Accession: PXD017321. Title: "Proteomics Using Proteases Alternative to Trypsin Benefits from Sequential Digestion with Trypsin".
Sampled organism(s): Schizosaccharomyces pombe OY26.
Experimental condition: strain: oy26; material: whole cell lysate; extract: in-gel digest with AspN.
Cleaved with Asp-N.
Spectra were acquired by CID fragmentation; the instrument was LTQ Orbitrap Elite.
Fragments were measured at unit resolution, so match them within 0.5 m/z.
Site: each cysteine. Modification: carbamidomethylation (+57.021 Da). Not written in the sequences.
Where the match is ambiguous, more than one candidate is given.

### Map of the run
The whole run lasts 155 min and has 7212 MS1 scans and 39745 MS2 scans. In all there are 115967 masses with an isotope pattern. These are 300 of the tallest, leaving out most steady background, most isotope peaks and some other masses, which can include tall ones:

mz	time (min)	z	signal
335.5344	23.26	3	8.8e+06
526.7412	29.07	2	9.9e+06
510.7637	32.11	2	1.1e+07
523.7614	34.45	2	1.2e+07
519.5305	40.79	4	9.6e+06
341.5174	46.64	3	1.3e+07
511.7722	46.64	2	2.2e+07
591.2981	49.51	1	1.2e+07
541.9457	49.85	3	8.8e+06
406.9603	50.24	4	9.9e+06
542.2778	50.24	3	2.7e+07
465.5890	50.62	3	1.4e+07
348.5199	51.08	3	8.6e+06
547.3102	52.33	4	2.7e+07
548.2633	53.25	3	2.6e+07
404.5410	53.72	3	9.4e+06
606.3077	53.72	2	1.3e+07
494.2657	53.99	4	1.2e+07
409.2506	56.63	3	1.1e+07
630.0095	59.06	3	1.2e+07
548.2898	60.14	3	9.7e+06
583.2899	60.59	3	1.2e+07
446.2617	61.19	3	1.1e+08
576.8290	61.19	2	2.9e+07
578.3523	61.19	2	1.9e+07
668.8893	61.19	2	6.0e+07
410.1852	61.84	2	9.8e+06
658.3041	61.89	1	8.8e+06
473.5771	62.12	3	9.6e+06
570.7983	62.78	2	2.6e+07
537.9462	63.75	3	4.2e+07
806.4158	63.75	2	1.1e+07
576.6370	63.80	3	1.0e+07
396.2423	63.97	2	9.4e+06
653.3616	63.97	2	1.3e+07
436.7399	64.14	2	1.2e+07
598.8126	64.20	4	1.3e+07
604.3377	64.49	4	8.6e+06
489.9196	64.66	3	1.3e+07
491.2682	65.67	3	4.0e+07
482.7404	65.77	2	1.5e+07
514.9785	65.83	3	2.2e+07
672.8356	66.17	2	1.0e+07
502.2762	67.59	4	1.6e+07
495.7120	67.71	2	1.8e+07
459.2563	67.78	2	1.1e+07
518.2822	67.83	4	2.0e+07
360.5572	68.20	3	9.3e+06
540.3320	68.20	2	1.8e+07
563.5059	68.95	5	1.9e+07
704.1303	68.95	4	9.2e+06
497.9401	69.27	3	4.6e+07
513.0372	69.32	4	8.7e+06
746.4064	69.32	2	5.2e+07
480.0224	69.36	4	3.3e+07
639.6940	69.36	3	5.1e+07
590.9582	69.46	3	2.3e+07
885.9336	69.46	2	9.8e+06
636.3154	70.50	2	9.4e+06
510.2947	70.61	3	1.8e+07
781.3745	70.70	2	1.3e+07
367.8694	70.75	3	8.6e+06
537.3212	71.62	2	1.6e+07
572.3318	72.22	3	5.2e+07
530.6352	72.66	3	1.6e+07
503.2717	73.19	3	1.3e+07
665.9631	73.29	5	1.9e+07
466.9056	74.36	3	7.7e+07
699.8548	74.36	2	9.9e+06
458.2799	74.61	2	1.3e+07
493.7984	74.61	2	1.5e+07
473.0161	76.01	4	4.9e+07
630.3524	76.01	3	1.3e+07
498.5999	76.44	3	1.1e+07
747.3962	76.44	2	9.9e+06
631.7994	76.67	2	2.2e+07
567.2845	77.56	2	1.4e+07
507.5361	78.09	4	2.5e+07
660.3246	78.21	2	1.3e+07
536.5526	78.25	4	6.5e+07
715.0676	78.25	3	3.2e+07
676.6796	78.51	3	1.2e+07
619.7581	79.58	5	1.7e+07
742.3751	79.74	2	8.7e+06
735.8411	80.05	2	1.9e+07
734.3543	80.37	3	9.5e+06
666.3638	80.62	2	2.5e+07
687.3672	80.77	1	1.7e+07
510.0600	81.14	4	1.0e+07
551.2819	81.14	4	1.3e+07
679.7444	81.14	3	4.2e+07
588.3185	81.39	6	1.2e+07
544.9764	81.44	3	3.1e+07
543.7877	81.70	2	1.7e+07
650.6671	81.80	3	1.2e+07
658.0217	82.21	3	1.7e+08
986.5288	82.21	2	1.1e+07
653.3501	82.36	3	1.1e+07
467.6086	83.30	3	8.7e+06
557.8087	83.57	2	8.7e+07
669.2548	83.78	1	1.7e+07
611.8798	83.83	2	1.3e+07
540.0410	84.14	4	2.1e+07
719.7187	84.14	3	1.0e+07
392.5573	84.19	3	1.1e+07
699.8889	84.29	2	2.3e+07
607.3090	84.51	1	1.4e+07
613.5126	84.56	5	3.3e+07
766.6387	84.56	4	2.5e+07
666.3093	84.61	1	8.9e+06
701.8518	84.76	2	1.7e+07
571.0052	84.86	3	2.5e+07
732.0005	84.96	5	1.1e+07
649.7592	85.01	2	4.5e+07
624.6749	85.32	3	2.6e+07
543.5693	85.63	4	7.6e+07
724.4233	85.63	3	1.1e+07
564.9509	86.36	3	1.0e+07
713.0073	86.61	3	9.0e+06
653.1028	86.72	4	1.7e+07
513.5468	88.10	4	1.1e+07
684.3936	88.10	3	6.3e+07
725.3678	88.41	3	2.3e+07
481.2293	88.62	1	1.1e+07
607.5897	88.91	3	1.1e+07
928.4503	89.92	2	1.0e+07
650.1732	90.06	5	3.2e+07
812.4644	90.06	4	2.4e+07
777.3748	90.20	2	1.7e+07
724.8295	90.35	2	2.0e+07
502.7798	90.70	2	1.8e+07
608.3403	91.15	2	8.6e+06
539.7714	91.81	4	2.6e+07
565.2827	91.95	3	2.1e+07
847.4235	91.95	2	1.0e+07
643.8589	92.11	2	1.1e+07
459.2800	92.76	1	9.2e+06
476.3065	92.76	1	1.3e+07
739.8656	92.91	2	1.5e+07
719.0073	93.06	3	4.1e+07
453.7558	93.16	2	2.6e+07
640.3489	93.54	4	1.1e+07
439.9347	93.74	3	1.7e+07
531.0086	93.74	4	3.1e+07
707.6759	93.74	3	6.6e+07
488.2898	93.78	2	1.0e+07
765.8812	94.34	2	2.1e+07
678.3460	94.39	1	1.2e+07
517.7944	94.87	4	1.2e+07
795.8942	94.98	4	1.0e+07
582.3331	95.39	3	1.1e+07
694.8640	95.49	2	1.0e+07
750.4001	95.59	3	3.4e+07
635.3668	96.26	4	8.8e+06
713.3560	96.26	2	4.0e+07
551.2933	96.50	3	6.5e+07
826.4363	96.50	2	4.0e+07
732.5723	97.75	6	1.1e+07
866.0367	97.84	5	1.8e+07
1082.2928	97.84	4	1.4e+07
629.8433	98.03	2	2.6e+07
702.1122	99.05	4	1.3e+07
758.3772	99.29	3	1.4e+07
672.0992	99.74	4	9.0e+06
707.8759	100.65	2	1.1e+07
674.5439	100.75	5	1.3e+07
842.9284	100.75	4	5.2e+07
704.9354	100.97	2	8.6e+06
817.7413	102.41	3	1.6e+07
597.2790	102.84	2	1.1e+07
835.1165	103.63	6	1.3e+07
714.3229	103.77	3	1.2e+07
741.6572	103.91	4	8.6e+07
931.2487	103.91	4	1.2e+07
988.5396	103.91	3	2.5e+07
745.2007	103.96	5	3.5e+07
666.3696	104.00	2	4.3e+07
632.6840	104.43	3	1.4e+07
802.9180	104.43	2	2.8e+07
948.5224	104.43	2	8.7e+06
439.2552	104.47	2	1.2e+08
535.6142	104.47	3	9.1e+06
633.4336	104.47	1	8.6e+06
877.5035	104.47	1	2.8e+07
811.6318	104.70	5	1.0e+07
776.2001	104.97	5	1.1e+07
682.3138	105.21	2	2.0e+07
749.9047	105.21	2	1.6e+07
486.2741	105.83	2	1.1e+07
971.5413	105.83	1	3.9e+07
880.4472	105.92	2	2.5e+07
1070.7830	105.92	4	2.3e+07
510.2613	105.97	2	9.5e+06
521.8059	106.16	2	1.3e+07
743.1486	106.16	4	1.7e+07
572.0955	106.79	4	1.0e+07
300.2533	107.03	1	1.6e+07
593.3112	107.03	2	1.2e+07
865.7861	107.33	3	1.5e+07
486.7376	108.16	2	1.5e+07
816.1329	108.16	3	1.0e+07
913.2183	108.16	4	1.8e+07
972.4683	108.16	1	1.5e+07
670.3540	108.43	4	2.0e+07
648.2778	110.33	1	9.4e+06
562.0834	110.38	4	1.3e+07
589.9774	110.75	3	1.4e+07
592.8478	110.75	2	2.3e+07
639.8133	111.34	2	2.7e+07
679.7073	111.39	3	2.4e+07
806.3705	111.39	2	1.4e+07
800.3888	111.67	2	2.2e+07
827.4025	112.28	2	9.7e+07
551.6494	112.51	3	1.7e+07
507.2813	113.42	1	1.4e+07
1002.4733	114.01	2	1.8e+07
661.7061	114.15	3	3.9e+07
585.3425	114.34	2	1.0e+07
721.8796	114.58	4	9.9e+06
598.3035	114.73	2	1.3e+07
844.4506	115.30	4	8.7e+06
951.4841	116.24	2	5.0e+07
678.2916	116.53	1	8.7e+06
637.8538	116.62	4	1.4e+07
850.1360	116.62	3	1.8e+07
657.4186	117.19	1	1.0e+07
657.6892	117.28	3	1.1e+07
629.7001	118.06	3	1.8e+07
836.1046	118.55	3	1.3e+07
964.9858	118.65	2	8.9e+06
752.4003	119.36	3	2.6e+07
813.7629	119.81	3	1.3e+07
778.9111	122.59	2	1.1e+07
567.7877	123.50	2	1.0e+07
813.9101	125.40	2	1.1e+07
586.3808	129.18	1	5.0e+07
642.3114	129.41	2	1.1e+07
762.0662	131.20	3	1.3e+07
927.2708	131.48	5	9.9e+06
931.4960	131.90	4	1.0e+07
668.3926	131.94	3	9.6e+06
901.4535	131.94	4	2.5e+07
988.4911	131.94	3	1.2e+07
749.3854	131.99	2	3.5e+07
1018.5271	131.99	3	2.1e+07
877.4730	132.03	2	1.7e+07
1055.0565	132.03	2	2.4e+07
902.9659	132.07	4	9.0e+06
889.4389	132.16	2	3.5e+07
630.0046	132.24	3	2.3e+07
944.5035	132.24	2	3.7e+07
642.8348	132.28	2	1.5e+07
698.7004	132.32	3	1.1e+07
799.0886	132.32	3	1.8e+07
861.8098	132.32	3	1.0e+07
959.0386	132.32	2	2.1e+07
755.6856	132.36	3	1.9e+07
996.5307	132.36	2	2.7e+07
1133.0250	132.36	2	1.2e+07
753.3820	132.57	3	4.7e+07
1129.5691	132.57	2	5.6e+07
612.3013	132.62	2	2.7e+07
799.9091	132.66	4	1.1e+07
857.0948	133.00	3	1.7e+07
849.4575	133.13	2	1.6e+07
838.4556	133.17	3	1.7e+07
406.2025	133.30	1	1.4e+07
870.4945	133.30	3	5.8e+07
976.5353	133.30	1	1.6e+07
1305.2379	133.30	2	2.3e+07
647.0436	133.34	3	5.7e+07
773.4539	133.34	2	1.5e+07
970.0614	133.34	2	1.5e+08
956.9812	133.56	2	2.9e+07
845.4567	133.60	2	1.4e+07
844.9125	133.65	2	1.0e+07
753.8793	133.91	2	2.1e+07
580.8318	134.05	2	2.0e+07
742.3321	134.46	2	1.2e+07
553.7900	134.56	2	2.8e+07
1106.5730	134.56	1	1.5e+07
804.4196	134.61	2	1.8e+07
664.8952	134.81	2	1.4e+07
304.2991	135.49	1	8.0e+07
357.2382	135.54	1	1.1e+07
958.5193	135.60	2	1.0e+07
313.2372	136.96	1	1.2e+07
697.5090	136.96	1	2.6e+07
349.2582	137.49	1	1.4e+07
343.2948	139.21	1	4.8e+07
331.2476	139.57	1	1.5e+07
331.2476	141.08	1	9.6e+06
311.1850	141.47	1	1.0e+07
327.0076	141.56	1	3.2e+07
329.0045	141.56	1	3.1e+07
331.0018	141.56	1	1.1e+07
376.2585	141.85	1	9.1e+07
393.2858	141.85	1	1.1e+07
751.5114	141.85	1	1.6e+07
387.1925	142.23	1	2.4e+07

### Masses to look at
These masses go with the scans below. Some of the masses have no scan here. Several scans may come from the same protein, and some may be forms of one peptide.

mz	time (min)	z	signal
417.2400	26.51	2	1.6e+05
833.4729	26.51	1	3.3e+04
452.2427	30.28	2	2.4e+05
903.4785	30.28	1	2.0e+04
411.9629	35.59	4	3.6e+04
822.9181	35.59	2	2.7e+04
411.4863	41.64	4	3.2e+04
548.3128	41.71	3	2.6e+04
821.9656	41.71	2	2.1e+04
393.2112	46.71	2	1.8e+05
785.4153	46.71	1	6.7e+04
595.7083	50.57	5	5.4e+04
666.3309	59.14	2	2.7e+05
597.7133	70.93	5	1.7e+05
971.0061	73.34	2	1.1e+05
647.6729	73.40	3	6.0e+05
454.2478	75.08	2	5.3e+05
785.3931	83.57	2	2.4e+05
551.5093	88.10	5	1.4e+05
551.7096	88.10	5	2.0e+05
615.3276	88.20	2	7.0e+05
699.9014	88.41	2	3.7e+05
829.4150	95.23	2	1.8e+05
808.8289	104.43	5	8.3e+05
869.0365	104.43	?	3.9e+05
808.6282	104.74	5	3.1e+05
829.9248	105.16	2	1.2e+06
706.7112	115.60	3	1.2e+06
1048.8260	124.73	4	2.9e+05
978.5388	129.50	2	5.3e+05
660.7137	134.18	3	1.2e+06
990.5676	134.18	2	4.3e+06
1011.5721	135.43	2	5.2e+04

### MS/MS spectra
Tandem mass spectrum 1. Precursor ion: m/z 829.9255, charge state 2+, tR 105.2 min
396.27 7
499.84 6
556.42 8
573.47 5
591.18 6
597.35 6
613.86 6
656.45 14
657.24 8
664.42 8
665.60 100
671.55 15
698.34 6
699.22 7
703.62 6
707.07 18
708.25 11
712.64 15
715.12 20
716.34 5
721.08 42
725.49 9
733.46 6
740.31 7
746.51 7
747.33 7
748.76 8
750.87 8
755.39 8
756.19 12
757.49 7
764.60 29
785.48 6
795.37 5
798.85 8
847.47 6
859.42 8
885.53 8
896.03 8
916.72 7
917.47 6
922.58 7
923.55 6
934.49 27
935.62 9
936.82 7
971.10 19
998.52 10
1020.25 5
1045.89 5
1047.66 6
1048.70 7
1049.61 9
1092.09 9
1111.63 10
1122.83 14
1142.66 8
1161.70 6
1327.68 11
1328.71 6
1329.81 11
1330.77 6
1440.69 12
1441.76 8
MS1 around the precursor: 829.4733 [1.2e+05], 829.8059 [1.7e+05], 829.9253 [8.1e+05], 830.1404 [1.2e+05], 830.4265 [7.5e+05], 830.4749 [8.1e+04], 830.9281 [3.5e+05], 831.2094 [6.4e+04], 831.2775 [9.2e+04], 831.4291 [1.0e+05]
Putative peptide: DDVPANLSNCKLLSL
How sure: secure
Alternative assignments: none in contention
From: Heat shock protein 104 (hsp104, O94641)
Assigned peaks:
y(12)(2+)	665.60
b(13)(2+)	721.08
b(14)(2+)	764.60
y(8)	934.49
y(13)(2+)	715.12
b(13)	1440.69
y(12)	1329.81
b(12)	1327.68
y(8) 13C	935.62
b(7)	725.49
b(13) 13C	1441.76
y(5)-NH3	556.42
y(7)	847.47
y(6)	733.46
y(12) 13C	1330.77
y(8)-NH3	917.47
y(9)	1047.66
b(12) 13C	1328.71
y(10)	1161.70
b(8)-NH3	795.37
y(5)	573.47

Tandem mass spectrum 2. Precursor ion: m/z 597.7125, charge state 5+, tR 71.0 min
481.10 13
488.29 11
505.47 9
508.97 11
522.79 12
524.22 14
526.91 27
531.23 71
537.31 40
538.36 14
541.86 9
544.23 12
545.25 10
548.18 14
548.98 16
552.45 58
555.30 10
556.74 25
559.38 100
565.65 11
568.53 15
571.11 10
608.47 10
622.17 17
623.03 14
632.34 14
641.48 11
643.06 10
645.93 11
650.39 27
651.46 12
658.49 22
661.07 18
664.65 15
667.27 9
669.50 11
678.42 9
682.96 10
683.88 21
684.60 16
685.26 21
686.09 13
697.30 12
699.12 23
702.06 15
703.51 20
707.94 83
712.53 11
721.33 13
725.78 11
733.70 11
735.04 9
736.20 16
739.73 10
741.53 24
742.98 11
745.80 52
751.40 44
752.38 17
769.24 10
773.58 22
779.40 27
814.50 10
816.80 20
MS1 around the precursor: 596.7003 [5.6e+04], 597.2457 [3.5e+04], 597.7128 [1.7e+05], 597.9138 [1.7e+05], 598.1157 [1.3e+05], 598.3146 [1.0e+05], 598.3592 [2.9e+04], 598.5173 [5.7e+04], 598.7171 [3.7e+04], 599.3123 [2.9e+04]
Putative peptide: DLCNNKHSGRSQLKNPAEAITLFKSVG
How sure: probable
Alternative assignments: none in contention
From: Uncharacterized protein P11E10.01 (SPAP11E10.01, Q9HDZ0)
Assigned peaks:
b(19)(3+)	707.94
y(7)	751.40
y(5)	537.31
y(6)	650.39
y(7) 13C	752.38
y(5) 13C	538.36
y(6) 13C	651.46

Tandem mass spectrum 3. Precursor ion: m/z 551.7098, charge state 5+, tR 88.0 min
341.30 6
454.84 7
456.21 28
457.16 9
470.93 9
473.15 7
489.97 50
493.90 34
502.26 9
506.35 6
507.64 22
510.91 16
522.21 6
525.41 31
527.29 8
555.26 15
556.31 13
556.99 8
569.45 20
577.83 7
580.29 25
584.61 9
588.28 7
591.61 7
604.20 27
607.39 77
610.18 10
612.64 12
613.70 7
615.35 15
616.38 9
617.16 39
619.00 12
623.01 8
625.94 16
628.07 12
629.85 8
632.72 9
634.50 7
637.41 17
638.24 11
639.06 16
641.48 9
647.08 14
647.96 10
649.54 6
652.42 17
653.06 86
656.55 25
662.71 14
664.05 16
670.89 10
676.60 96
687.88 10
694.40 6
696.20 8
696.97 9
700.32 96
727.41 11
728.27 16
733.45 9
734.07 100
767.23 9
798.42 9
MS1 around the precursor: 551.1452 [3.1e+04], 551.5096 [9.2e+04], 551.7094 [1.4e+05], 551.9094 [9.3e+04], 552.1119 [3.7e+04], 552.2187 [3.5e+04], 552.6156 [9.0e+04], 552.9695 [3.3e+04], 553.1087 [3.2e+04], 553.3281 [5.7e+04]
Putative peptide: DRALVTAAHLASRYLTSRRLPDSAI as its M+1 isotope
How sure: secure
Alternative assignments: none in contention
From: Heat shock protein 104 (hsp104, O94641)
Assigned peaks:
y(20)(3+)	734.07
y(18)(3+)	676.60
y(19)(3+)	700.32
y(17)(3+)	653.06
y(16)(3+)	607.39
b(4)	456.21
y(6)	615.35
b(5)	555.26
b(7)	727.41
b(4) 13C	457.16
b(8)	798.42
y(5)	502.26

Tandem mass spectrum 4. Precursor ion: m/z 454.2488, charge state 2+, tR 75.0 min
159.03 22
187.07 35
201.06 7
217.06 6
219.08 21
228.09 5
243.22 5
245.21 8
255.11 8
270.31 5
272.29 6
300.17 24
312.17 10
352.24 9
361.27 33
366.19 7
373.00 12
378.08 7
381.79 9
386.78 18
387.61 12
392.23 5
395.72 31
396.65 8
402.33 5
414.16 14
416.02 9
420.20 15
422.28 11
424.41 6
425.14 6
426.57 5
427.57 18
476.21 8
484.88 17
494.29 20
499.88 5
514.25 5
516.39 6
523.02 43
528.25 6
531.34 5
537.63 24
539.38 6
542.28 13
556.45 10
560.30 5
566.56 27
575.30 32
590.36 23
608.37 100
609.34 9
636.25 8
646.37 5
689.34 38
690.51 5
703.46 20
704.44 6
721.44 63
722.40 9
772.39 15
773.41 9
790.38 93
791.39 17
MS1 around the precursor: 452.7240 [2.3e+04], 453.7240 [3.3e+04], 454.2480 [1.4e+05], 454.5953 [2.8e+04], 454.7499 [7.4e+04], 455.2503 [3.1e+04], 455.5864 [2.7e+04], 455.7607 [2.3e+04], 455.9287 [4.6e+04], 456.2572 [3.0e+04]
Putative peptide: DALNKFTV
How sure: secure
Alternative assignments: none in contention
From: Heat shock protein 104 (hsp104, O94641)
Assigned peaks:
y(5)	608.37
b(7)	790.38
y(6)	721.44
b(6)	689.34
b(2)	187.07
y(6)(2+)	361.27
b(7)(2+)	395.72
b(3)	300.17
y(5)-H2O	590.36
a(2)	159.03
y(2)	219.08
y(4)	494.29
b(7) 13C	791.39
b(7)-H2O	772.39
b(4)	414.16
b(5)	542.28
y(5) 13C	609.34
y(6) 13C	722.40
y(4)-H2O	476.21
y(3)	366.19
y(2)-H2O	201.06
b(6) 13C	690.51
a(5)	514.25

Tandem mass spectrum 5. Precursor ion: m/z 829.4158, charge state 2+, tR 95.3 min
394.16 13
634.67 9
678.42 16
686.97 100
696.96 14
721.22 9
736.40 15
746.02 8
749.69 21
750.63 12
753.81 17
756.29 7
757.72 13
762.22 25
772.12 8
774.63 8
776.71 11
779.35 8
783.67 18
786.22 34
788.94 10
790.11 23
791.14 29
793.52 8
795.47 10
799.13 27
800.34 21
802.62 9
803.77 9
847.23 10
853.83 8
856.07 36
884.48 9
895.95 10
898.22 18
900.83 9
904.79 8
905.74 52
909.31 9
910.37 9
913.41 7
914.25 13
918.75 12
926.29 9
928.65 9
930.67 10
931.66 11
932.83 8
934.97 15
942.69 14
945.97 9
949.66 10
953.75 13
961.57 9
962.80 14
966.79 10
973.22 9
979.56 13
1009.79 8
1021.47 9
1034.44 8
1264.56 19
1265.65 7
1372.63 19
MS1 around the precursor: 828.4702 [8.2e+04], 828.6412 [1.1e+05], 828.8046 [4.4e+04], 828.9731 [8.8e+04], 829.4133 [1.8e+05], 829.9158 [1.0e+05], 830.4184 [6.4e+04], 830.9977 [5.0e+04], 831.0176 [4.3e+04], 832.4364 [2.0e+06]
Putative peptide: DAVPIQNLENAVKCS
How sure: secure
Alternative assignments: none in contention
From: Uncharacterized protein P11E10.01 (SPAP11E10.01, Q9HDZ0)
Assigned peaks:
y(12)(2+)	686.97
y(12)	1372.63
b(12)	1264.56
y(6)	678.42
y(13)(2+)	736.40
y(3)	394.16
b(7)-NH3	721.22
y(14)(2+)	772.12
y(9)	1034.44
b(12) 13C	1265.65

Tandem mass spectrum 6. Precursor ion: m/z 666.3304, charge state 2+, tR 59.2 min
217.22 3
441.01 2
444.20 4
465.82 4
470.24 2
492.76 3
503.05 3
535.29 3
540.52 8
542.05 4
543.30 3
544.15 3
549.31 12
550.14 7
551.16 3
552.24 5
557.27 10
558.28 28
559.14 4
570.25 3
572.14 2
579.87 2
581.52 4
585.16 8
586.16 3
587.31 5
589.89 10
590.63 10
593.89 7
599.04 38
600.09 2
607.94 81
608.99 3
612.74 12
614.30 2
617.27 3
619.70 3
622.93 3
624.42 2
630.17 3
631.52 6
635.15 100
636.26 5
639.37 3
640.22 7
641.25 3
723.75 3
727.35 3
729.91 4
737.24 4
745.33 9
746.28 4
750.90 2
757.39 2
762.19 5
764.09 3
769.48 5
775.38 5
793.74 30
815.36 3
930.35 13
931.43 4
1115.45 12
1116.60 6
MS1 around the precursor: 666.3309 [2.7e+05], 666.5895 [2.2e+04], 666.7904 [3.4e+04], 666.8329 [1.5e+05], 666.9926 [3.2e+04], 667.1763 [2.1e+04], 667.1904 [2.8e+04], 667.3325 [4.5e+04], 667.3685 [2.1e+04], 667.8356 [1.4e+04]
Putative peptide: DDGRITSGQGQVV
How sure: secure
Alternative assignments: none in contention
From: Heat shock protein 104 (hsp104, O94641)
Assigned peaks:
b(12)(2+)	607.94
b(11)(2+)	558.28
b(9)	930.35
b(11)	1115.45
b(11)-H2O(2+)	549.31
b(5)	557.27
b(7)	745.33
b(6)-H2O	640.22
b(11) 13C	1116.60
y(6)	587.31
y(8)	775.38
b(4)	444.20
b(7) 13C	746.28
b(9) 13C	931.43
y(6)-NH3	570.25
y(2)	217.22
b(7)-H2O	727.35
y(8)-H2O	757.39

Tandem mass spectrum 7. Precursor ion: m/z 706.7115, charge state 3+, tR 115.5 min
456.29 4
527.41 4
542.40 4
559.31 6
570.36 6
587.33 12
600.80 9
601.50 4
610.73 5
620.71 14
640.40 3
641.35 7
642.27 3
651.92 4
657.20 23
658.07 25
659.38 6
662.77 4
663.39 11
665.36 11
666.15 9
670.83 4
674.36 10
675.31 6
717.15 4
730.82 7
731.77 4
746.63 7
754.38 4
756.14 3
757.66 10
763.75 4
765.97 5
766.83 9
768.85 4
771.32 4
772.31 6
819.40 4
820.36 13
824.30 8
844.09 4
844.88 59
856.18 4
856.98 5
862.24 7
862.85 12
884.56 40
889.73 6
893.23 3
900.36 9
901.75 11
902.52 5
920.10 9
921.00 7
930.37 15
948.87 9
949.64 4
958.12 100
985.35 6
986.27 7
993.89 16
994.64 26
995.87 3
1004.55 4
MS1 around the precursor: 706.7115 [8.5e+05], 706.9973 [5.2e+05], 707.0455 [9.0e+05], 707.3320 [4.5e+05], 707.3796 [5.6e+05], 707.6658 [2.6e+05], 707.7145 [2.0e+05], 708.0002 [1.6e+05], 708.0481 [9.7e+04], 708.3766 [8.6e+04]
Putative peptide: DALNKFTVDLTELARNGQL
How sure: secure
Alternative assignments: none in contention
From: Heat shock protein 104 (hsp104, O94641)
Assigned peaks:
b(15)(2+)	844.88
y(6)	658.07
b(18)(2+)	993.89
b(17)(2+)	930.37
y(5)	587.33
b(12)-H2O(2+) or y(12)(2+)	665.36
b(12)(2+)	674.36
b(14)(2+)	766.83
y(8)	900.36
b(7)-H2O	772.31
y(7)	771.32
b(9)	1004.55

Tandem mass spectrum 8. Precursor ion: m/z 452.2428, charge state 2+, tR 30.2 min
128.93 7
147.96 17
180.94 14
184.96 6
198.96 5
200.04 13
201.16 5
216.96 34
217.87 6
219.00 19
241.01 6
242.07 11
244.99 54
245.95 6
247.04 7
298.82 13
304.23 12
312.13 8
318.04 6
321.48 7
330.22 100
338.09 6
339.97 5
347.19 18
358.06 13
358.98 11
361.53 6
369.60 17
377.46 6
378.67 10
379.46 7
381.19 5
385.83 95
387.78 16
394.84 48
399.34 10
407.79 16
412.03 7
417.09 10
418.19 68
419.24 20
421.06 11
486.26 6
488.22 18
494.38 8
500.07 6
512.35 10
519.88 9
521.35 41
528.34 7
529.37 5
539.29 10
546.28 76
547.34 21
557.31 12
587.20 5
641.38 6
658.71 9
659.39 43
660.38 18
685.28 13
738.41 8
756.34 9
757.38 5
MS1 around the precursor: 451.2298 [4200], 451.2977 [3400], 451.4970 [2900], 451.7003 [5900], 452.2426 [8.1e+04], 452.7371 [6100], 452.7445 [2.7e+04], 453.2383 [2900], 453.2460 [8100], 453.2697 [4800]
Putative peptide: DELKAKAE
How sure: secure
Alternative assignments: none in contention
From: Heat shock protein 104 (hsp104, O94641)
Assigned peaks:
y(6)(2+) or a(3)	330.22
y(5)	546.28
y(4)	418.19
b(2)	244.99
y(7)(2+)	394.84
y(6)	659.39
a(2)	216.96
y(5) 13C	547.34
y(4) 13C	419.24
y(2)	219.00
y(6) 13C	660.38
y(3)	347.19
y(1)	147.96
b(6)	685.28
b(3)	358.06
b(5)	557.31
b(7)(2+)	378.67
b(5)-H2O	539.29
b(7)	756.34
b(7)-H2O	738.41
y(5)-H2O	528.34
y(6)-H2O	641.38
b(4)	486.26
b(7) 13C	757.38

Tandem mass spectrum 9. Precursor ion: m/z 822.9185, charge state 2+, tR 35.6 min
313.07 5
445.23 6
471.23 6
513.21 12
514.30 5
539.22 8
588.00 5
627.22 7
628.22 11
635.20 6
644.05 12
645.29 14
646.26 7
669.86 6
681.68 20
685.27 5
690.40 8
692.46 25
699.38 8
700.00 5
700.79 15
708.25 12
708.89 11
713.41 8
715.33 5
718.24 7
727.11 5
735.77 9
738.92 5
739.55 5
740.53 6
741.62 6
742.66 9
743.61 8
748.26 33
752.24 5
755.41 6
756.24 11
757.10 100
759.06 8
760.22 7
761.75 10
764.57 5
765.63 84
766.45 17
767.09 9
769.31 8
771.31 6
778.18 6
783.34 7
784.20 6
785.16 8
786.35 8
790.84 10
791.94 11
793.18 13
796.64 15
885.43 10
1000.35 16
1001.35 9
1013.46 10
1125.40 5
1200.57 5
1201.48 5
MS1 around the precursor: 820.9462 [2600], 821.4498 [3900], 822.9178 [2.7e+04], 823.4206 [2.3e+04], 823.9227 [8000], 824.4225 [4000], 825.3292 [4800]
Compared with scan 8, this peptide measures about 741.35 Da heavier. The peaks in common include scan 8's b(6) and b(7). Shifted by that mass, divided by the ion's charge: that scan's y(7)(2+) to 765.63 (y(13)(2+) here).
Putative peptide: DELKAKAEDAERRN
How sure: secure
Alternative assignments: none in contention
From: Heat shock protein 104 (hsp104, O94641)
Assigned peaks:
b(13)(2+)	757.10
y(13)(2+)	765.63
b(9)	1000.35
y(12)(2+)	700.79
y(5)	645.29
b(7)	756.24
y(5)-NH3	628.22
b(8)	885.43
b(9) 13C	1001.35
b(5)-H2O	539.22
y(5)-H2O	627.22
y(5) 13C	646.26
y(3)	445.23
b(6)	685.27
b(11)	1200.57

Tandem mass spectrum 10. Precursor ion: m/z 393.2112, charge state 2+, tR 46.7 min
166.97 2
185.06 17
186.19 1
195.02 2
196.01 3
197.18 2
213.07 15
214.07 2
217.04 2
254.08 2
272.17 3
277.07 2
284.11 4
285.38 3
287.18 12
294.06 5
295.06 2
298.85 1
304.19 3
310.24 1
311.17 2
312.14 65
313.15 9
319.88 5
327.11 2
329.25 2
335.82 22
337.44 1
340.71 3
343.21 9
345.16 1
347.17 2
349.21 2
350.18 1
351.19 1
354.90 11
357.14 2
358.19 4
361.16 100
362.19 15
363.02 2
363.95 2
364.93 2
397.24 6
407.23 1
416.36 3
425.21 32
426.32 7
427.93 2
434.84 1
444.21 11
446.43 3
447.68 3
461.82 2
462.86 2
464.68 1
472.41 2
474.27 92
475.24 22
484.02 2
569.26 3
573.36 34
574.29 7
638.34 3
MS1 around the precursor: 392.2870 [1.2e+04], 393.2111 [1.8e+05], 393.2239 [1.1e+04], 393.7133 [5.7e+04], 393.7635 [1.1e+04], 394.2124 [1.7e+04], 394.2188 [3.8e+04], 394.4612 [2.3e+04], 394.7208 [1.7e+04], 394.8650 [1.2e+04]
Putative peptide: DPVIGRE
How sure: secure
Alternative assignments: none in contention
From: Heat shock protein 104 (hsp104, O94641) (or a close relative)
Assigned peaks:
y(3)	361.16
y(4)	474.27
b(3)	312.14
y(5)	573.36
b(4)	425.21
y(4) 13C	475.24
y(6)(2+)	335.82
a(2)	185.06
b(2)	213.07
y(3) 13C	362.19
y(5)(2+) or y(2)-NH3	287.18
y(3)-H2O	343.21
y(5) 13C	574.29
b(4) 13C	426.32
a(4)	397.24
b(3)-H2O	294.06
a(3)	284.11
b(6)	638.34
y(2)	304.19

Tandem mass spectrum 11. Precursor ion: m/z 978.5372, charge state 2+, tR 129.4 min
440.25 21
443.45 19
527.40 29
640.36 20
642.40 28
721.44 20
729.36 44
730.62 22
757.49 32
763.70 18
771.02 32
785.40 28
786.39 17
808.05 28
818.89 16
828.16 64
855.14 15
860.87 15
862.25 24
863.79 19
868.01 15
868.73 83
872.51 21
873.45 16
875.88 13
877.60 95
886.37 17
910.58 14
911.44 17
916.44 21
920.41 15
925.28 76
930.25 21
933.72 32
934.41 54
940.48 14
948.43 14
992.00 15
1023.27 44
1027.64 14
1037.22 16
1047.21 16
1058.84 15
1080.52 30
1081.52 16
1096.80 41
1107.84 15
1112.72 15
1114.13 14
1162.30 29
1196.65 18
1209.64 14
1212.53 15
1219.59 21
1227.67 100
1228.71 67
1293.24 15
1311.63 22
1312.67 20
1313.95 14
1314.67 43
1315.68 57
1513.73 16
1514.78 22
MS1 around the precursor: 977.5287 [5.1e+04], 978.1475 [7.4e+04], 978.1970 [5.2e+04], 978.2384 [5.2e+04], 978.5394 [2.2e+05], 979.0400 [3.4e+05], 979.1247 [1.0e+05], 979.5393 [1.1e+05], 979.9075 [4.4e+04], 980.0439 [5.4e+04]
Putative peptide: DLLTPIKEGLFSPNEVIA
How sure: secure
Alternative assignments: none in contention
From: Uncharacterized protein P11E10.01 (SPAP11E10.01, Q9HDZ0)
Assigned peaks:
b(11)	1227.67
b(16)(2+)	877.60
b(11) 13C	1228.71
b(15)(2+)	828.16
y(7)	729.36
b(12)	1314.67
y(14)(2+)	757.49
b(10)	1080.52
y(15)(2+)	808.05
y(6)	642.40
b(10) 13C	1081.52
y(14)	1513.73
b(8)	910.58
b(11)-H2O	1209.64

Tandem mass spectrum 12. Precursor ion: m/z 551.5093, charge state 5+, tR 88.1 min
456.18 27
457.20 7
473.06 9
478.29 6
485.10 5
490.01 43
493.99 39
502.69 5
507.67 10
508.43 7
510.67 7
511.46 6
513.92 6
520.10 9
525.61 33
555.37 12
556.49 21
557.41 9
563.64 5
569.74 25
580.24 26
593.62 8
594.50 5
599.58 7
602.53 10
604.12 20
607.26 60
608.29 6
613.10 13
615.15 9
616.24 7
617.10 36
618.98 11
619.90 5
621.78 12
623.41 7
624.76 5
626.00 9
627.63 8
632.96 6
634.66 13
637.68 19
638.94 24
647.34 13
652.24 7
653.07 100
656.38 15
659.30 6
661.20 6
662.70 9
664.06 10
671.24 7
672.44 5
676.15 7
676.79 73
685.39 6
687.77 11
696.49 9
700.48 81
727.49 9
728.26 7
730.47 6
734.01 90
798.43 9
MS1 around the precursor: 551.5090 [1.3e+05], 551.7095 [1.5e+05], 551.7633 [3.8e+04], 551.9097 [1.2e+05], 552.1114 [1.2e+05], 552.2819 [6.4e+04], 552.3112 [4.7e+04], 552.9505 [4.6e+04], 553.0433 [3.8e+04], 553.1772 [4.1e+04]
Putative peptide: DRALVTAAHLASRYLTSRRLPDSAI
How sure: probable
Alternative assignments: none in contention
From: Heat shock protein 104 (hsp104, O94641)
Assigned peaks:
y(17)(3+)	653.07
y(20)(3+)	734.01
y(16)(3+)	607.26
b(4)	456.18
b(12)(2+)	604.12
b(6)	656.38
b(5)	555.37
b(7)	727.49
b(8)	798.43
y(12)(2+)	696.49
y(6) or y(11)(2+)	615.15
b(4) 13C	457.20

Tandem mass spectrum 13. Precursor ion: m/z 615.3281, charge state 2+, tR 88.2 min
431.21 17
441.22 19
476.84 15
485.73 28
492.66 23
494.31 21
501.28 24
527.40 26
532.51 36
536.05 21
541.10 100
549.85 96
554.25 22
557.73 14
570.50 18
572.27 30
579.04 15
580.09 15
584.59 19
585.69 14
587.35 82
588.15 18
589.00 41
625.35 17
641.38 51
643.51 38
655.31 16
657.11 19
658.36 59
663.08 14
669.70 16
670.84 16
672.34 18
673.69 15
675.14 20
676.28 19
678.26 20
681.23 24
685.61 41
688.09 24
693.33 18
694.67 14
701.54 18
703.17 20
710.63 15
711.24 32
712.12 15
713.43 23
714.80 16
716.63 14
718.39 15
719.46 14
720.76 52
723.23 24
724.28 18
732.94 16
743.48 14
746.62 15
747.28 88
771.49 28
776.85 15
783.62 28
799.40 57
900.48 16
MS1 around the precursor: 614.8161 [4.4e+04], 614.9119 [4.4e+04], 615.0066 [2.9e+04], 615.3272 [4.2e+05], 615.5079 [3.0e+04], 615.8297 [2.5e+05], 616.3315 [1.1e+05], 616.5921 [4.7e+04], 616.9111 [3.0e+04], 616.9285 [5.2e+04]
Compared with scan 7, the neutral mass is about 888.47 Da lighter. The peaks in common include scan 7's y(5), y(6), y(7) and y(8). Shifted by that mass, divided by the ion's charge: that scan's b(18)(2+) to 549.85 (b(10)(2+) here).
Putative peptide: DLTELARNGQL
How sure: secure
Alternative assignments: none in contention
From: Heat shock protein 104 (hsp104, O94641)
Assigned peaks:
b(10)(2+)	549.85
y(5)	587.35
y(6)	658.36
b(7)	799.40
b(5)	572.27
y(7)	771.49
b(5)-H2O	554.25
b(4)-H2O	441.22
y(5) 13C	588.15
b(6)-H2O	625.35
y(4)	431.21
y(8)	900.48

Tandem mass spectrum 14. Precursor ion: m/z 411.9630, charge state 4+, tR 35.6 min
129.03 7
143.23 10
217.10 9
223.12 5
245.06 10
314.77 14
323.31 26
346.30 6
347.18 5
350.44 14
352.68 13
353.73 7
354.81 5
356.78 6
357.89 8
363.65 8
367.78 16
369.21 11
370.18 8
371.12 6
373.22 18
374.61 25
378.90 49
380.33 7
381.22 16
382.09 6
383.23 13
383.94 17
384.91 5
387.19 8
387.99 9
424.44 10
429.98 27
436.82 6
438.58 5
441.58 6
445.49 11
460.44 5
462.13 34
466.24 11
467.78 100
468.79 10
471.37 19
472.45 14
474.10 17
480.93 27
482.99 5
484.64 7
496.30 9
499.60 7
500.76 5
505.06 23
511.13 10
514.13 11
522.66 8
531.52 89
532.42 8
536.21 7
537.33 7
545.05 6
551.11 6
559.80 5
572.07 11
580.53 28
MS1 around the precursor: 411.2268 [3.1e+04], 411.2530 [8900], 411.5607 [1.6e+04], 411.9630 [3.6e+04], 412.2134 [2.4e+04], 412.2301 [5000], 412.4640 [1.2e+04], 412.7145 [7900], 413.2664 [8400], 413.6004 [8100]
Putative peptide: DELKAKAEDAERRN
How sure: secure
Alternative assignments: none in contention
From: Heat shock protein 104 (hsp104, O94641)
Assigned peaks:
y(12)(3+)	467.78
b(7)(2+)	378.90
y(10)(2+)	580.53
y(8)(2+)	480.93
y(7)(2+) or y(3)	445.49
b(2)	245.06
a(2)	217.10

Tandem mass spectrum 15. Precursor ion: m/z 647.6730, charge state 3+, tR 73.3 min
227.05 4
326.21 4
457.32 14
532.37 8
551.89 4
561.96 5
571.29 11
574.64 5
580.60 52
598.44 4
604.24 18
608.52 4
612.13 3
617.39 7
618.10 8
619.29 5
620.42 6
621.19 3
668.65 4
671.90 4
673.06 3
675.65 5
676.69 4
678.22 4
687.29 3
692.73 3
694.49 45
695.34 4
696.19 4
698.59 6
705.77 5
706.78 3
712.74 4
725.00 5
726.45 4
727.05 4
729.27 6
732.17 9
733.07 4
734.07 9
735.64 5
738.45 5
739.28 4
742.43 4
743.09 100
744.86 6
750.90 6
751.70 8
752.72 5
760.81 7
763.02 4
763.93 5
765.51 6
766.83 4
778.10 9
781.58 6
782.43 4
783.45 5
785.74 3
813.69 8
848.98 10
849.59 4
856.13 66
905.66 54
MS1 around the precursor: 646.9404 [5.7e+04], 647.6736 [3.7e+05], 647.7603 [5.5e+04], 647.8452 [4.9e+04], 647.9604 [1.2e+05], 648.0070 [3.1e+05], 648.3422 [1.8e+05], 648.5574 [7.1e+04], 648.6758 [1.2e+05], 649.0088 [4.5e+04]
Putative peptide: DEAAAAVRVTRESQPEVL
How sure: secure
Alternative assignments: none in contention
From: Heat shock protein 104 (hsp104, O94641)
Assigned peaks:
b(14)(2+)	743.09
b(16)(2+)	856.13
b(17)(2+)	905.66
b(17)(3+)	604.24
y(4)	457.32
b(11)(2+) or b(16)(3+)	571.29
y(16)(2+)	848.98
y(14)(2+)	778.10
b(14)-H2O(2+) or y(13)-NH3(2+)	734.07

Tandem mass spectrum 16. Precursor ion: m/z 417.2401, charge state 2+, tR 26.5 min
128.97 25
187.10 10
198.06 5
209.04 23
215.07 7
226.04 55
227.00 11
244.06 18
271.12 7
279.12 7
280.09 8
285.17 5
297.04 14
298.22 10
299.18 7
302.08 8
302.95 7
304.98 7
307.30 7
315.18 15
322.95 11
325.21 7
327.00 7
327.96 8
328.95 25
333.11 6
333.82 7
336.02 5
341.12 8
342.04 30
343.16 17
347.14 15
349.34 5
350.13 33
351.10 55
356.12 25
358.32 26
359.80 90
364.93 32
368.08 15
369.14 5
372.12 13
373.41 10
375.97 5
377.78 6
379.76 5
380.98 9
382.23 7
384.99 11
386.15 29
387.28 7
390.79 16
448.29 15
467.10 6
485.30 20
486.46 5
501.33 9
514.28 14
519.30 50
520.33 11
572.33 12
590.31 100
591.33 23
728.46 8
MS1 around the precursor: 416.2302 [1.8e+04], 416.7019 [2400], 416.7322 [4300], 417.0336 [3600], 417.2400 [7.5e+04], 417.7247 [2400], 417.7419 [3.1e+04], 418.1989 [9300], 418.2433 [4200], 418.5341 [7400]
Putative peptide: DKAAKTLS
How sure: secure
Alternative assignments: none in contention
From: Heat shock protein 104 (hsp104, O94641)
Assigned peaks:
y(6)	590.31
y(7)(2+)	359.80
b(2)-H2O	226.04
y(5)	519.30
b(7)(2+)	364.93
b(4)	386.15
y(6) 13C	591.33
b(2)	244.06
b(4)-H2O	368.08
b(3)	315.18
y(4)	448.29
b(5)	514.28
y(6)-H2O	572.33
y(5) 13C	520.33
y(5)-H2O	501.33
y(3)-H2O	302.08
b(7)	728.46
b(4) 13C	387.28

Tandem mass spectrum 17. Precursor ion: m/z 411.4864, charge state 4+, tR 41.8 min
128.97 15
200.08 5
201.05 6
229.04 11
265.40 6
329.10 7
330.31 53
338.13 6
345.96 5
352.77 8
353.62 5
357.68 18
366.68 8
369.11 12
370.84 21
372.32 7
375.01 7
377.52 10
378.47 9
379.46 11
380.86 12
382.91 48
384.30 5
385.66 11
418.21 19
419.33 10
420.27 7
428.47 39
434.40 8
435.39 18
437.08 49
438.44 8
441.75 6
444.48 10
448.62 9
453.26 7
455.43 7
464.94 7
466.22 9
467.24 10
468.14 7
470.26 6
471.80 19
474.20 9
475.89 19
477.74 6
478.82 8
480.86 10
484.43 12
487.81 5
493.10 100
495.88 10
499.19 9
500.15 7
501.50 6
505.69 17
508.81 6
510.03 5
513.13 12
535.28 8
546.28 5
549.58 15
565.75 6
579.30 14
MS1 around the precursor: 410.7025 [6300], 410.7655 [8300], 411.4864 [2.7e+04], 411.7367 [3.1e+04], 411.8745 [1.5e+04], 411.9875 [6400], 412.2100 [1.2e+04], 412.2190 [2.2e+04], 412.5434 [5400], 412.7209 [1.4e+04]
Putative peptide: DAKRRLDELKAKAE
How sure: secure
Alternative assignments: none in contention
From: Heat shock protein 104 (hsp104, O94641)
Assigned peaks:
b(8)(2+)	493.10
y(6)(2+)	330.31
b(7)(2+)	428.47
b(6)(2+)	370.84
y(4)	418.21
b(9)(2+)	549.58
b(4)-H2O	453.26
y(9)(2+)	508.81
y(5)	546.28

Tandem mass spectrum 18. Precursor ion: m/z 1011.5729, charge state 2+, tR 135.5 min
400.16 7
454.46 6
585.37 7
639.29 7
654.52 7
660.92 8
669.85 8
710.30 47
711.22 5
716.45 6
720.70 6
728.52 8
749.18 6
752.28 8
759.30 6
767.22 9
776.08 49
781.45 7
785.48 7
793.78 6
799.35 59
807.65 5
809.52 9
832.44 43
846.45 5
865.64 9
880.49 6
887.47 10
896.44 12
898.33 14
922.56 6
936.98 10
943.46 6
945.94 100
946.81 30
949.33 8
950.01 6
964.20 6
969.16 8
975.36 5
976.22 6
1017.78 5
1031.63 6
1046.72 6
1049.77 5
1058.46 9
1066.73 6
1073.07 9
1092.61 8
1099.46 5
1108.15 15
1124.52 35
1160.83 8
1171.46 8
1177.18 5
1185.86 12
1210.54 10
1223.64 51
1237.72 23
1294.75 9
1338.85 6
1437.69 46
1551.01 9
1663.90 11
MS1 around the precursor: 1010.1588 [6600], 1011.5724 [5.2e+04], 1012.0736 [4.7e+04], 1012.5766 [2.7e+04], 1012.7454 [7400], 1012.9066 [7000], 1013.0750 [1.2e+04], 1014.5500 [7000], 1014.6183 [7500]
Putative peptide: [Acetyl]-DEIEKAAPEVLTVLLQVL
How sure: probable
Alternative assignments: none in contention
From: Heat shock protein 104 (hsp104, O94641)
Assigned peaks:
b(17)(2+)	945.94
b(7)	799.35
y(11)	1223.64
b(14)(2+)	776.08
b(6)-H2O	710.30
b(13)	1437.69
b(15)(2+)	832.44
b(10)	1124.52
b(11)	1237.72
b(8)	896.44
b(15)	1663.90
b(16)-H2O(2+)	887.47
b(17)-H2O(2+)	936.98
y(12)	1294.75
b(6)	728.52
b(12)(2+)	669.85
y(5)	585.37
b(7)-H2O	781.45
b(5)-H2O	639.29
b(3)	400.16
y(7)	785.48
y(8)-H2O	880.49

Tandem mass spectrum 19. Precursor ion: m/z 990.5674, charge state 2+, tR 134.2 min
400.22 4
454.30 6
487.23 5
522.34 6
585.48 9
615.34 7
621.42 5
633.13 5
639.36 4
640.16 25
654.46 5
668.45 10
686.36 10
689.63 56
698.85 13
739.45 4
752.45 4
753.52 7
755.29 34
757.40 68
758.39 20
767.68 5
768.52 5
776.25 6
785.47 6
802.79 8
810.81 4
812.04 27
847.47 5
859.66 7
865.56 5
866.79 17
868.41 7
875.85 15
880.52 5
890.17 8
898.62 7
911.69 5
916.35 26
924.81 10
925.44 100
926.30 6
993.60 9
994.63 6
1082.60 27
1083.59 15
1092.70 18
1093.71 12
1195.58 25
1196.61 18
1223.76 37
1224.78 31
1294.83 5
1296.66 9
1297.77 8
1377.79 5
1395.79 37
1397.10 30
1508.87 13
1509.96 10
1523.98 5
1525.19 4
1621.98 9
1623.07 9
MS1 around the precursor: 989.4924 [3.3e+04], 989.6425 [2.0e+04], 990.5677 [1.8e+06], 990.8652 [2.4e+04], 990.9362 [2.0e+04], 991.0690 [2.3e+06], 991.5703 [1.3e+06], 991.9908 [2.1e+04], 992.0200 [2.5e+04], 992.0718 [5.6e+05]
Relative to scan 18, this peptide measures about 42.01 Da lighter. Recurring here: that scan's y(5), y(7), y(11) and y(12). Shifted by that mass: that scan's b(6) to 686.36, b(7) to 757.40, b(10) to 1082.60, b(11) to 1195.58, b(13) to 1395.79.
Putative peptide: DEIEKAAPEVLTVLLQVL
How sure: secure
Alternative assignments: none in contention
From: Heat shock protein 104 (hsp104, O94641)
Assigned peaks:
b(17)(2+)	925.44
b(7)	757.40
b(13)-H2O(2+)	689.63
b(13)	1395.79
y(11)	1223.76
b(14)(2+)	755.29
y(11) 13C	1224.78
b(10)	1082.60
y(15)(2+)	812.04
b(11)	1195.58
b(7) 13C	758.39
b(11) 13C	1196.61
b(10) 13C	1083.59
b(14)	1508.87
b(14) 13C	1509.96
b(6)	686.36
b(6)-H2O	668.45
b(15)	1621.98
b(12)	1296.66
y(5)	585.48
b(12) 13C	1297.77
y(16)-H2O(2+)	859.66
b(5)	615.34
y(8)	898.62
y(7)	785.47
y(4)-H2O	454.30
b(4)	487.23
y(8)-H2O	880.52
y(7)-H2O	767.68
b(13)-H2O	1377.79
y(12)	1294.83
b(7)-H2O	739.45

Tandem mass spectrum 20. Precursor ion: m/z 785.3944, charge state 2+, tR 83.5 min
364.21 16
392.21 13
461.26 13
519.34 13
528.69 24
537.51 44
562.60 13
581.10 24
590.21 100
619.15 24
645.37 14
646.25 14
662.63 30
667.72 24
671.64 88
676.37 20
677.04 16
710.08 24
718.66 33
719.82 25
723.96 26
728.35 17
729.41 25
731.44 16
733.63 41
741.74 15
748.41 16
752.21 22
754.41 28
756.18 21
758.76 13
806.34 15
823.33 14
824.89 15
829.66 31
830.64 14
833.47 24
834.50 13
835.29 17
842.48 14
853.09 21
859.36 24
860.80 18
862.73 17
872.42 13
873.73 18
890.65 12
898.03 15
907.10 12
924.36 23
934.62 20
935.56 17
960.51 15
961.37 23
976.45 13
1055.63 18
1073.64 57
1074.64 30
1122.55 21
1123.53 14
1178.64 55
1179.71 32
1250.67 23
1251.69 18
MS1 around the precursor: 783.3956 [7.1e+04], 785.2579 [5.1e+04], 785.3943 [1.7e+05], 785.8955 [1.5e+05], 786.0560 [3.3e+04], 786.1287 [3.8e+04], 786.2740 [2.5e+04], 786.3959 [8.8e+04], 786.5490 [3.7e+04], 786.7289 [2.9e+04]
Relative to scan 16, this peptide measures about 736.31 Da heavier. Shared peaks include that scan's y(5) and y(6). Moved by the same mass: that scan's b(4) to 1122.55 (b(10) here), b(5) to 1250.67 (b(11) here).
Putative peptide: [Acetyl]-ADYPFTDKAAKTLS
How sure: secure
Alternative assignments: none in contention
From: Heat shock protein 104 (hsp104, O94641)
Assigned peaks:
y(6)	590.21
y(12)(2+)	671.64
y(11)	1178.64
y(7)	718.66
y(11) 13C	1179.71
y(8)	833.47
b(11)	1250.67
b(10)	1122.55
y(9)	934.62
b(11) 13C	1251.69
a(3)	364.21
b(10) 13C	1123.53
y(5)	519.34
a(4)	461.26
y(8) 13C	834.50
b(3)	392.21

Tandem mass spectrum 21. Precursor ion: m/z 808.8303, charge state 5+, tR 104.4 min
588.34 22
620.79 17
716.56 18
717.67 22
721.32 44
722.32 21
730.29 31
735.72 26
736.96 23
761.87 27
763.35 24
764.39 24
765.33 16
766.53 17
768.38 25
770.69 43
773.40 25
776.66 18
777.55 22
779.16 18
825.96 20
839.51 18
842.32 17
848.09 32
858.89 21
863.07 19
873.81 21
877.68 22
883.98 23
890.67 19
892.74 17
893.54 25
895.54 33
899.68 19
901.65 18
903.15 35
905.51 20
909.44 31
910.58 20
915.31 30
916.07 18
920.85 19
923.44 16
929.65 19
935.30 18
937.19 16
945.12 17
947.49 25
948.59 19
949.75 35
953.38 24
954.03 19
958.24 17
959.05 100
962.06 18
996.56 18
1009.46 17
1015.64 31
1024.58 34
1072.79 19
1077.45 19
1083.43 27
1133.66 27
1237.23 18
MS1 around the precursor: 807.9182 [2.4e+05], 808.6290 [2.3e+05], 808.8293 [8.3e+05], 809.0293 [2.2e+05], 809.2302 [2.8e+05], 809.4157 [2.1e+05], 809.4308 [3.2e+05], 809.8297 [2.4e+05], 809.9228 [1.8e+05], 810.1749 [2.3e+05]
Putative peptide: DIISSATLSKKPIIVGSWINPGTHIDLVGGFTPHMHEA as its M+1 isotope
How sure: probable
Alternative assignments: none in contention
From: Uncharacterized protein P11E10.01 (SPAP11E10.01, Q9HDZ0)
Assigned peaks:
y(6)	721.32
b(30)(3+)	1024.58
y(19)(2+)	1015.64
y(10)	1083.43
y(6) 13C	722.32
y(23)(2+)	1237.23

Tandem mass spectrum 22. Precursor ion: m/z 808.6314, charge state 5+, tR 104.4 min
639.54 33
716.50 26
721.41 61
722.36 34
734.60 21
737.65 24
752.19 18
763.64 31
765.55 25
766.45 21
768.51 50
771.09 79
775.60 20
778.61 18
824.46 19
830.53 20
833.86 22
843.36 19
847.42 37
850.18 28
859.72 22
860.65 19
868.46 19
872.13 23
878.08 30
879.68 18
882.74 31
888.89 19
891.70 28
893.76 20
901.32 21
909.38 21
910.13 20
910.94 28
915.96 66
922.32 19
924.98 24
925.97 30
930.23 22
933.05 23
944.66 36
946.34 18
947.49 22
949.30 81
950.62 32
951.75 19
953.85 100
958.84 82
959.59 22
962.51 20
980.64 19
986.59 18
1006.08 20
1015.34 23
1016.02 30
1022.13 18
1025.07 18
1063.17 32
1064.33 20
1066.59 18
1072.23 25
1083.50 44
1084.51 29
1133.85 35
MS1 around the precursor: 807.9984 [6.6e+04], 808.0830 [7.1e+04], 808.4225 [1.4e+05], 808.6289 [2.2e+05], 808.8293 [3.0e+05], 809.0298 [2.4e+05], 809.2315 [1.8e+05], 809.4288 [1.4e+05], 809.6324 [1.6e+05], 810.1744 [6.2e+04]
Putative peptide: DIISSATLSKKPIIVGSWINPGTHIDLVGGFTPHMHEA
How sure: probable
Alternative assignments: none in contention
From: Uncharacterized protein P11E10.01 (SPAP11E10.01, Q9HDZ0)
Assigned peaks:
b(18)(2+)	949.30
y(6)	721.41
y(10)	1083.50
y(6) 13C	722.36
y(10) 13C	1084.51
y(20)(2+)	1072.23
b(14)(2+)	734.60

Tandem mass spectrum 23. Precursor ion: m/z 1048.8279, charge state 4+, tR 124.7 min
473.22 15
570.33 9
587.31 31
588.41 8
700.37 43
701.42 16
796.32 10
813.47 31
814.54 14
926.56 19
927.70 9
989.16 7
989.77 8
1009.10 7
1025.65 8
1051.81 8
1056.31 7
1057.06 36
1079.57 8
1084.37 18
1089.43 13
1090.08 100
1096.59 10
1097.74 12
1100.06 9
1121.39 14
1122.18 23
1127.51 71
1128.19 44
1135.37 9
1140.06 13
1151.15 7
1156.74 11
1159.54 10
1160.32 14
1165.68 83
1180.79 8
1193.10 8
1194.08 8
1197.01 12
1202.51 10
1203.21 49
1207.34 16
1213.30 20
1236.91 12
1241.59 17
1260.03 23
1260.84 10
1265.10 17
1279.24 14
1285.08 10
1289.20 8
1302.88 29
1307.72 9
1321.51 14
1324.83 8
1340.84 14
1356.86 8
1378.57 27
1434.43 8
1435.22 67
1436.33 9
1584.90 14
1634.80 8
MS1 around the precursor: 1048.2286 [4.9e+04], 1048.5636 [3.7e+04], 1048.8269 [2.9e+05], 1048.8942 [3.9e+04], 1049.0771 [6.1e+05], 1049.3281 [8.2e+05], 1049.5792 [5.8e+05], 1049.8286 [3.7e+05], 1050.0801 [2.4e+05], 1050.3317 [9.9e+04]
Putative peptide: DLLGSAGYSPAYGARPLNRVIQNQVLNPMAVLILNGQLR
How sure: probable
Alternative assignments: none in contention
From: Heat shock protein 104 (hsp104, O94641)
Assigned peaks:
b(32)(3+)	1127.51
y(25)(2+) or b(27)(2+)	1435.22
y(6)	700.37
y(7)	813.47
y(5)	587.31
y(8)	926.56
y(6) 13C	701.42
y(4)	473.22
y(7) 13C	814.54
b(25)(2+)	1321.51
y(10)	1096.59
y(12)-NH3	1307.72
y(8) 13C	927.70
y(5)-NH3	570.33
y(9)	1025.65
y(10)-NH3	1079.57
y(5) 13C	588.41
y(12)	1324.83
b(28)(3+)	989.16

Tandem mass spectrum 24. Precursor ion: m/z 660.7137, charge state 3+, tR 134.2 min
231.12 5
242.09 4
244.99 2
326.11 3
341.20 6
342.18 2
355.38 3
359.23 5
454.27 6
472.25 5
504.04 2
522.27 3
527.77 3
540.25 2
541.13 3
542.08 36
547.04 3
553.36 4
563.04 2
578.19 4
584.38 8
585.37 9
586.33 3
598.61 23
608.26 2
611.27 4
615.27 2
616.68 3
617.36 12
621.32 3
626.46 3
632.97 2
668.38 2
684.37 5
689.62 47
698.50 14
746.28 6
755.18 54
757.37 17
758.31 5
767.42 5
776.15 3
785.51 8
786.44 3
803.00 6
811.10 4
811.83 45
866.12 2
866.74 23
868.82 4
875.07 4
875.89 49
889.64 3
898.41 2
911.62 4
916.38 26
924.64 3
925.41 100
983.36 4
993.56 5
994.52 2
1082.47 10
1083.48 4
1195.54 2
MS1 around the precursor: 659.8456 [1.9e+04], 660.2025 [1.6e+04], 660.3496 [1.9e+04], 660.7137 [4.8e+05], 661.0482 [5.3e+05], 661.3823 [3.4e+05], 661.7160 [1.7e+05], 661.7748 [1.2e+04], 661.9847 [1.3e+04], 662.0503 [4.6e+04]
Same neutral mass as scan 19, at another charge and at about the same time. Recurring here: that scan's b(5), b(7), b(10), b(11), b(14)(2+), b(17)(2+), y(5) and y(7).
Putative peptide: DEIEKAAPEVLTVLLQVL
How sure: secure
Alternative assignments: none in contention
From: Heat shock protein 104 (hsp104, O94641)
Assigned peaks:
b(17)(2+)	925.41
b(14)(2+)	755.18
b(16)(2+)	875.89
b(13)-H2O(2+)	689.62
y(15)(2+) or b(15)(2+)	811.83
b(10)(2+)	542.08
b(17)-H2O(2+) or b(17)-NH3(2+)	916.38
b(11)(2+)	598.61
b(16)-H2O(2+) or b(16)-NH3(2+)	866.74
b(7)	757.37
b(13)(2+)	698.50
b(10)	1082.47
y(5)	585.37
y(7)	785.51
y(3)-H2O	341.20
y(4)-H2O	454.27
y(2)	231.12
y(6)	684.37
b(7) 13C	758.31
y(4)	472.25
y(3)	359.23
y(7)-H2O	767.42
b(9)	983.36
b(10) 13C	1083.48
y(7) 13C	786.44
y(5) 13C	586.33
b(5)	615.27
b(11)	1195.54
b(2)	244.99

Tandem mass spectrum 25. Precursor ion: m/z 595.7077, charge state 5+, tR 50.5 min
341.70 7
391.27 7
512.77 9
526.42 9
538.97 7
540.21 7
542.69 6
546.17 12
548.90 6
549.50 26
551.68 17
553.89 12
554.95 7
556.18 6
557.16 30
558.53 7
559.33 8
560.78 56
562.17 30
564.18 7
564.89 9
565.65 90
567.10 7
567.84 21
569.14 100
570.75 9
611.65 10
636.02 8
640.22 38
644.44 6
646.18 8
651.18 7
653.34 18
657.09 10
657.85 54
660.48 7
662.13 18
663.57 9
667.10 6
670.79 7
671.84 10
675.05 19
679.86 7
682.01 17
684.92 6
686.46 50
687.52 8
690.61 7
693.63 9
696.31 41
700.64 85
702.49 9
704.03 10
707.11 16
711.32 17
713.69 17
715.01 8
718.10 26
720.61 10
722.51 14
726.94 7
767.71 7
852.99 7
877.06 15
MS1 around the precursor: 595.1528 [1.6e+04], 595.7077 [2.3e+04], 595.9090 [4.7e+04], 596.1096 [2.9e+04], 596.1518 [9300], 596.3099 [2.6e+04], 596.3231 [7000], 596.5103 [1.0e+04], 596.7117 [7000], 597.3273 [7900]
Putative peptide: DKETAHVVVQNGKIFVKPNHEANANGSA
How sure: uncertain
Alternative assignments: none in contention
From: Heat shock protein 104 (hsp104, O94641), if the peptide is right
Assigned peaks:
b(12)(2+)	640.22
b(13)(2+)	704.03
b(6)(2+)	341.70

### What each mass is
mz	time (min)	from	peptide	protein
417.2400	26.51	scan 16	DKAAKTLS	hsp104
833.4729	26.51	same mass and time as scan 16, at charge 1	DKAAKTLS	hsp104
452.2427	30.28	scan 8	DELKAKAE	hsp104
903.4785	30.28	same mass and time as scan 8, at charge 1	DELKAKAE	hsp104
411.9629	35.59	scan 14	DELKAKAEDAERRN	hsp104
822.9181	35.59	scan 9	DELKAKAEDAERRN	hsp104
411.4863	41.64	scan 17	DAKRRLDELKAKAE	hsp104
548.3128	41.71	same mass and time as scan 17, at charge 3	DAKRRLDELKAKAE	hsp104
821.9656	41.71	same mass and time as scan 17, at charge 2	DAKRRLDELKAKAE	hsp104
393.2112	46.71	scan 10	DPVIGRE	hsp104 (or a close relative)
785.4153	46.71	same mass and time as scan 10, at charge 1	DPVIGRE	hsp104 (or a close relative)
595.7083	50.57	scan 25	DKETAHVVVQNGKIFVKPNHEANANGSA (only a guess)	hsp104, if the peptide is right
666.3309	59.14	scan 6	DDGRITSGQGQVV	hsp104
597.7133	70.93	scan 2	DLCNNKHSGRSQLKNPAEAITLFKSVG	SPAP11E10.01
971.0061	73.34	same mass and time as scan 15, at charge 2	DEAAAAVRVTRESQPEVL	hsp104
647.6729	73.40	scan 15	DEAAAAVRVTRESQPEVL	hsp104
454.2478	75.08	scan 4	DALNKFTV	hsp104
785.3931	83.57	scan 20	[Acetyl]-ADYPFTDKAAKTLS	hsp104
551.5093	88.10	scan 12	DRALVTAAHLASRYLTSRRLPDSAI	hsp104
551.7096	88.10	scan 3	DRALVTAAHLASRYLTSRRLPDSAI as its M+1 isotope	hsp104
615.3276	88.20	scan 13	DLTELARNGQL	hsp104
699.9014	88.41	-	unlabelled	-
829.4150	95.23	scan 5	DAVPIQNLENAVKCS	SPAP11E10.01
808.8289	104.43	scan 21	DIISSATLSKKPIIVGSWINPGTHIDLVGGFTPHMHEA as its M+1 isotope	SPAP11E10.01
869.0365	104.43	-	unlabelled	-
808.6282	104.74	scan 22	DIISSATLSKKPIIVGSWINPGTHIDLVGGFTPHMHEA	SPAP11E10.01
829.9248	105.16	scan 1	DDVPANLSNCKLLSL	hsp104
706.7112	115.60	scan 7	DALNKFTVDLTELARNGQL	hsp104
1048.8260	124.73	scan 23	DLLGSAGYSPAYGARPLNRVIQNQVLNPMAVLILNGQLR	hsp104
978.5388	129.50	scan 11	DLLTPIKEGLFSPNEVIA	SPAP11E10.01
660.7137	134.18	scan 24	DEIEKAAPEVLTVLLQVL	hsp104
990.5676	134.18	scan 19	DEIEKAAPEVLTVLLQVL	hsp104
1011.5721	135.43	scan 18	[Acetyl]-DEIEKAAPEVLTVLLQVL	hsp104

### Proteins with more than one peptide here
- Scans 1, 3, 4, 6, 7, 8, 9, 10, 12, 13, 14, 15, 16, 17, 18, 19, 20, 23 and 24: 15 peptides of Heat shock protein 104 (hsp104, O94641). These scans cover residues 2-15, 162-187, 229-243, 371-395, 399-416, 478-497, 693-723 and 822-860 of its 905 residues. 1 of the peptides could also come from a close relative. Scan 25 may belong here too.
- Scans 2, 5, 11, 21 and 22: 4 peptides of Uncharacterized protein P11E10.01 (SPAP11E10.01, Q9HDZ0). These scans cover residues 187-239, 263-280 and 284-310 of its 330 residues.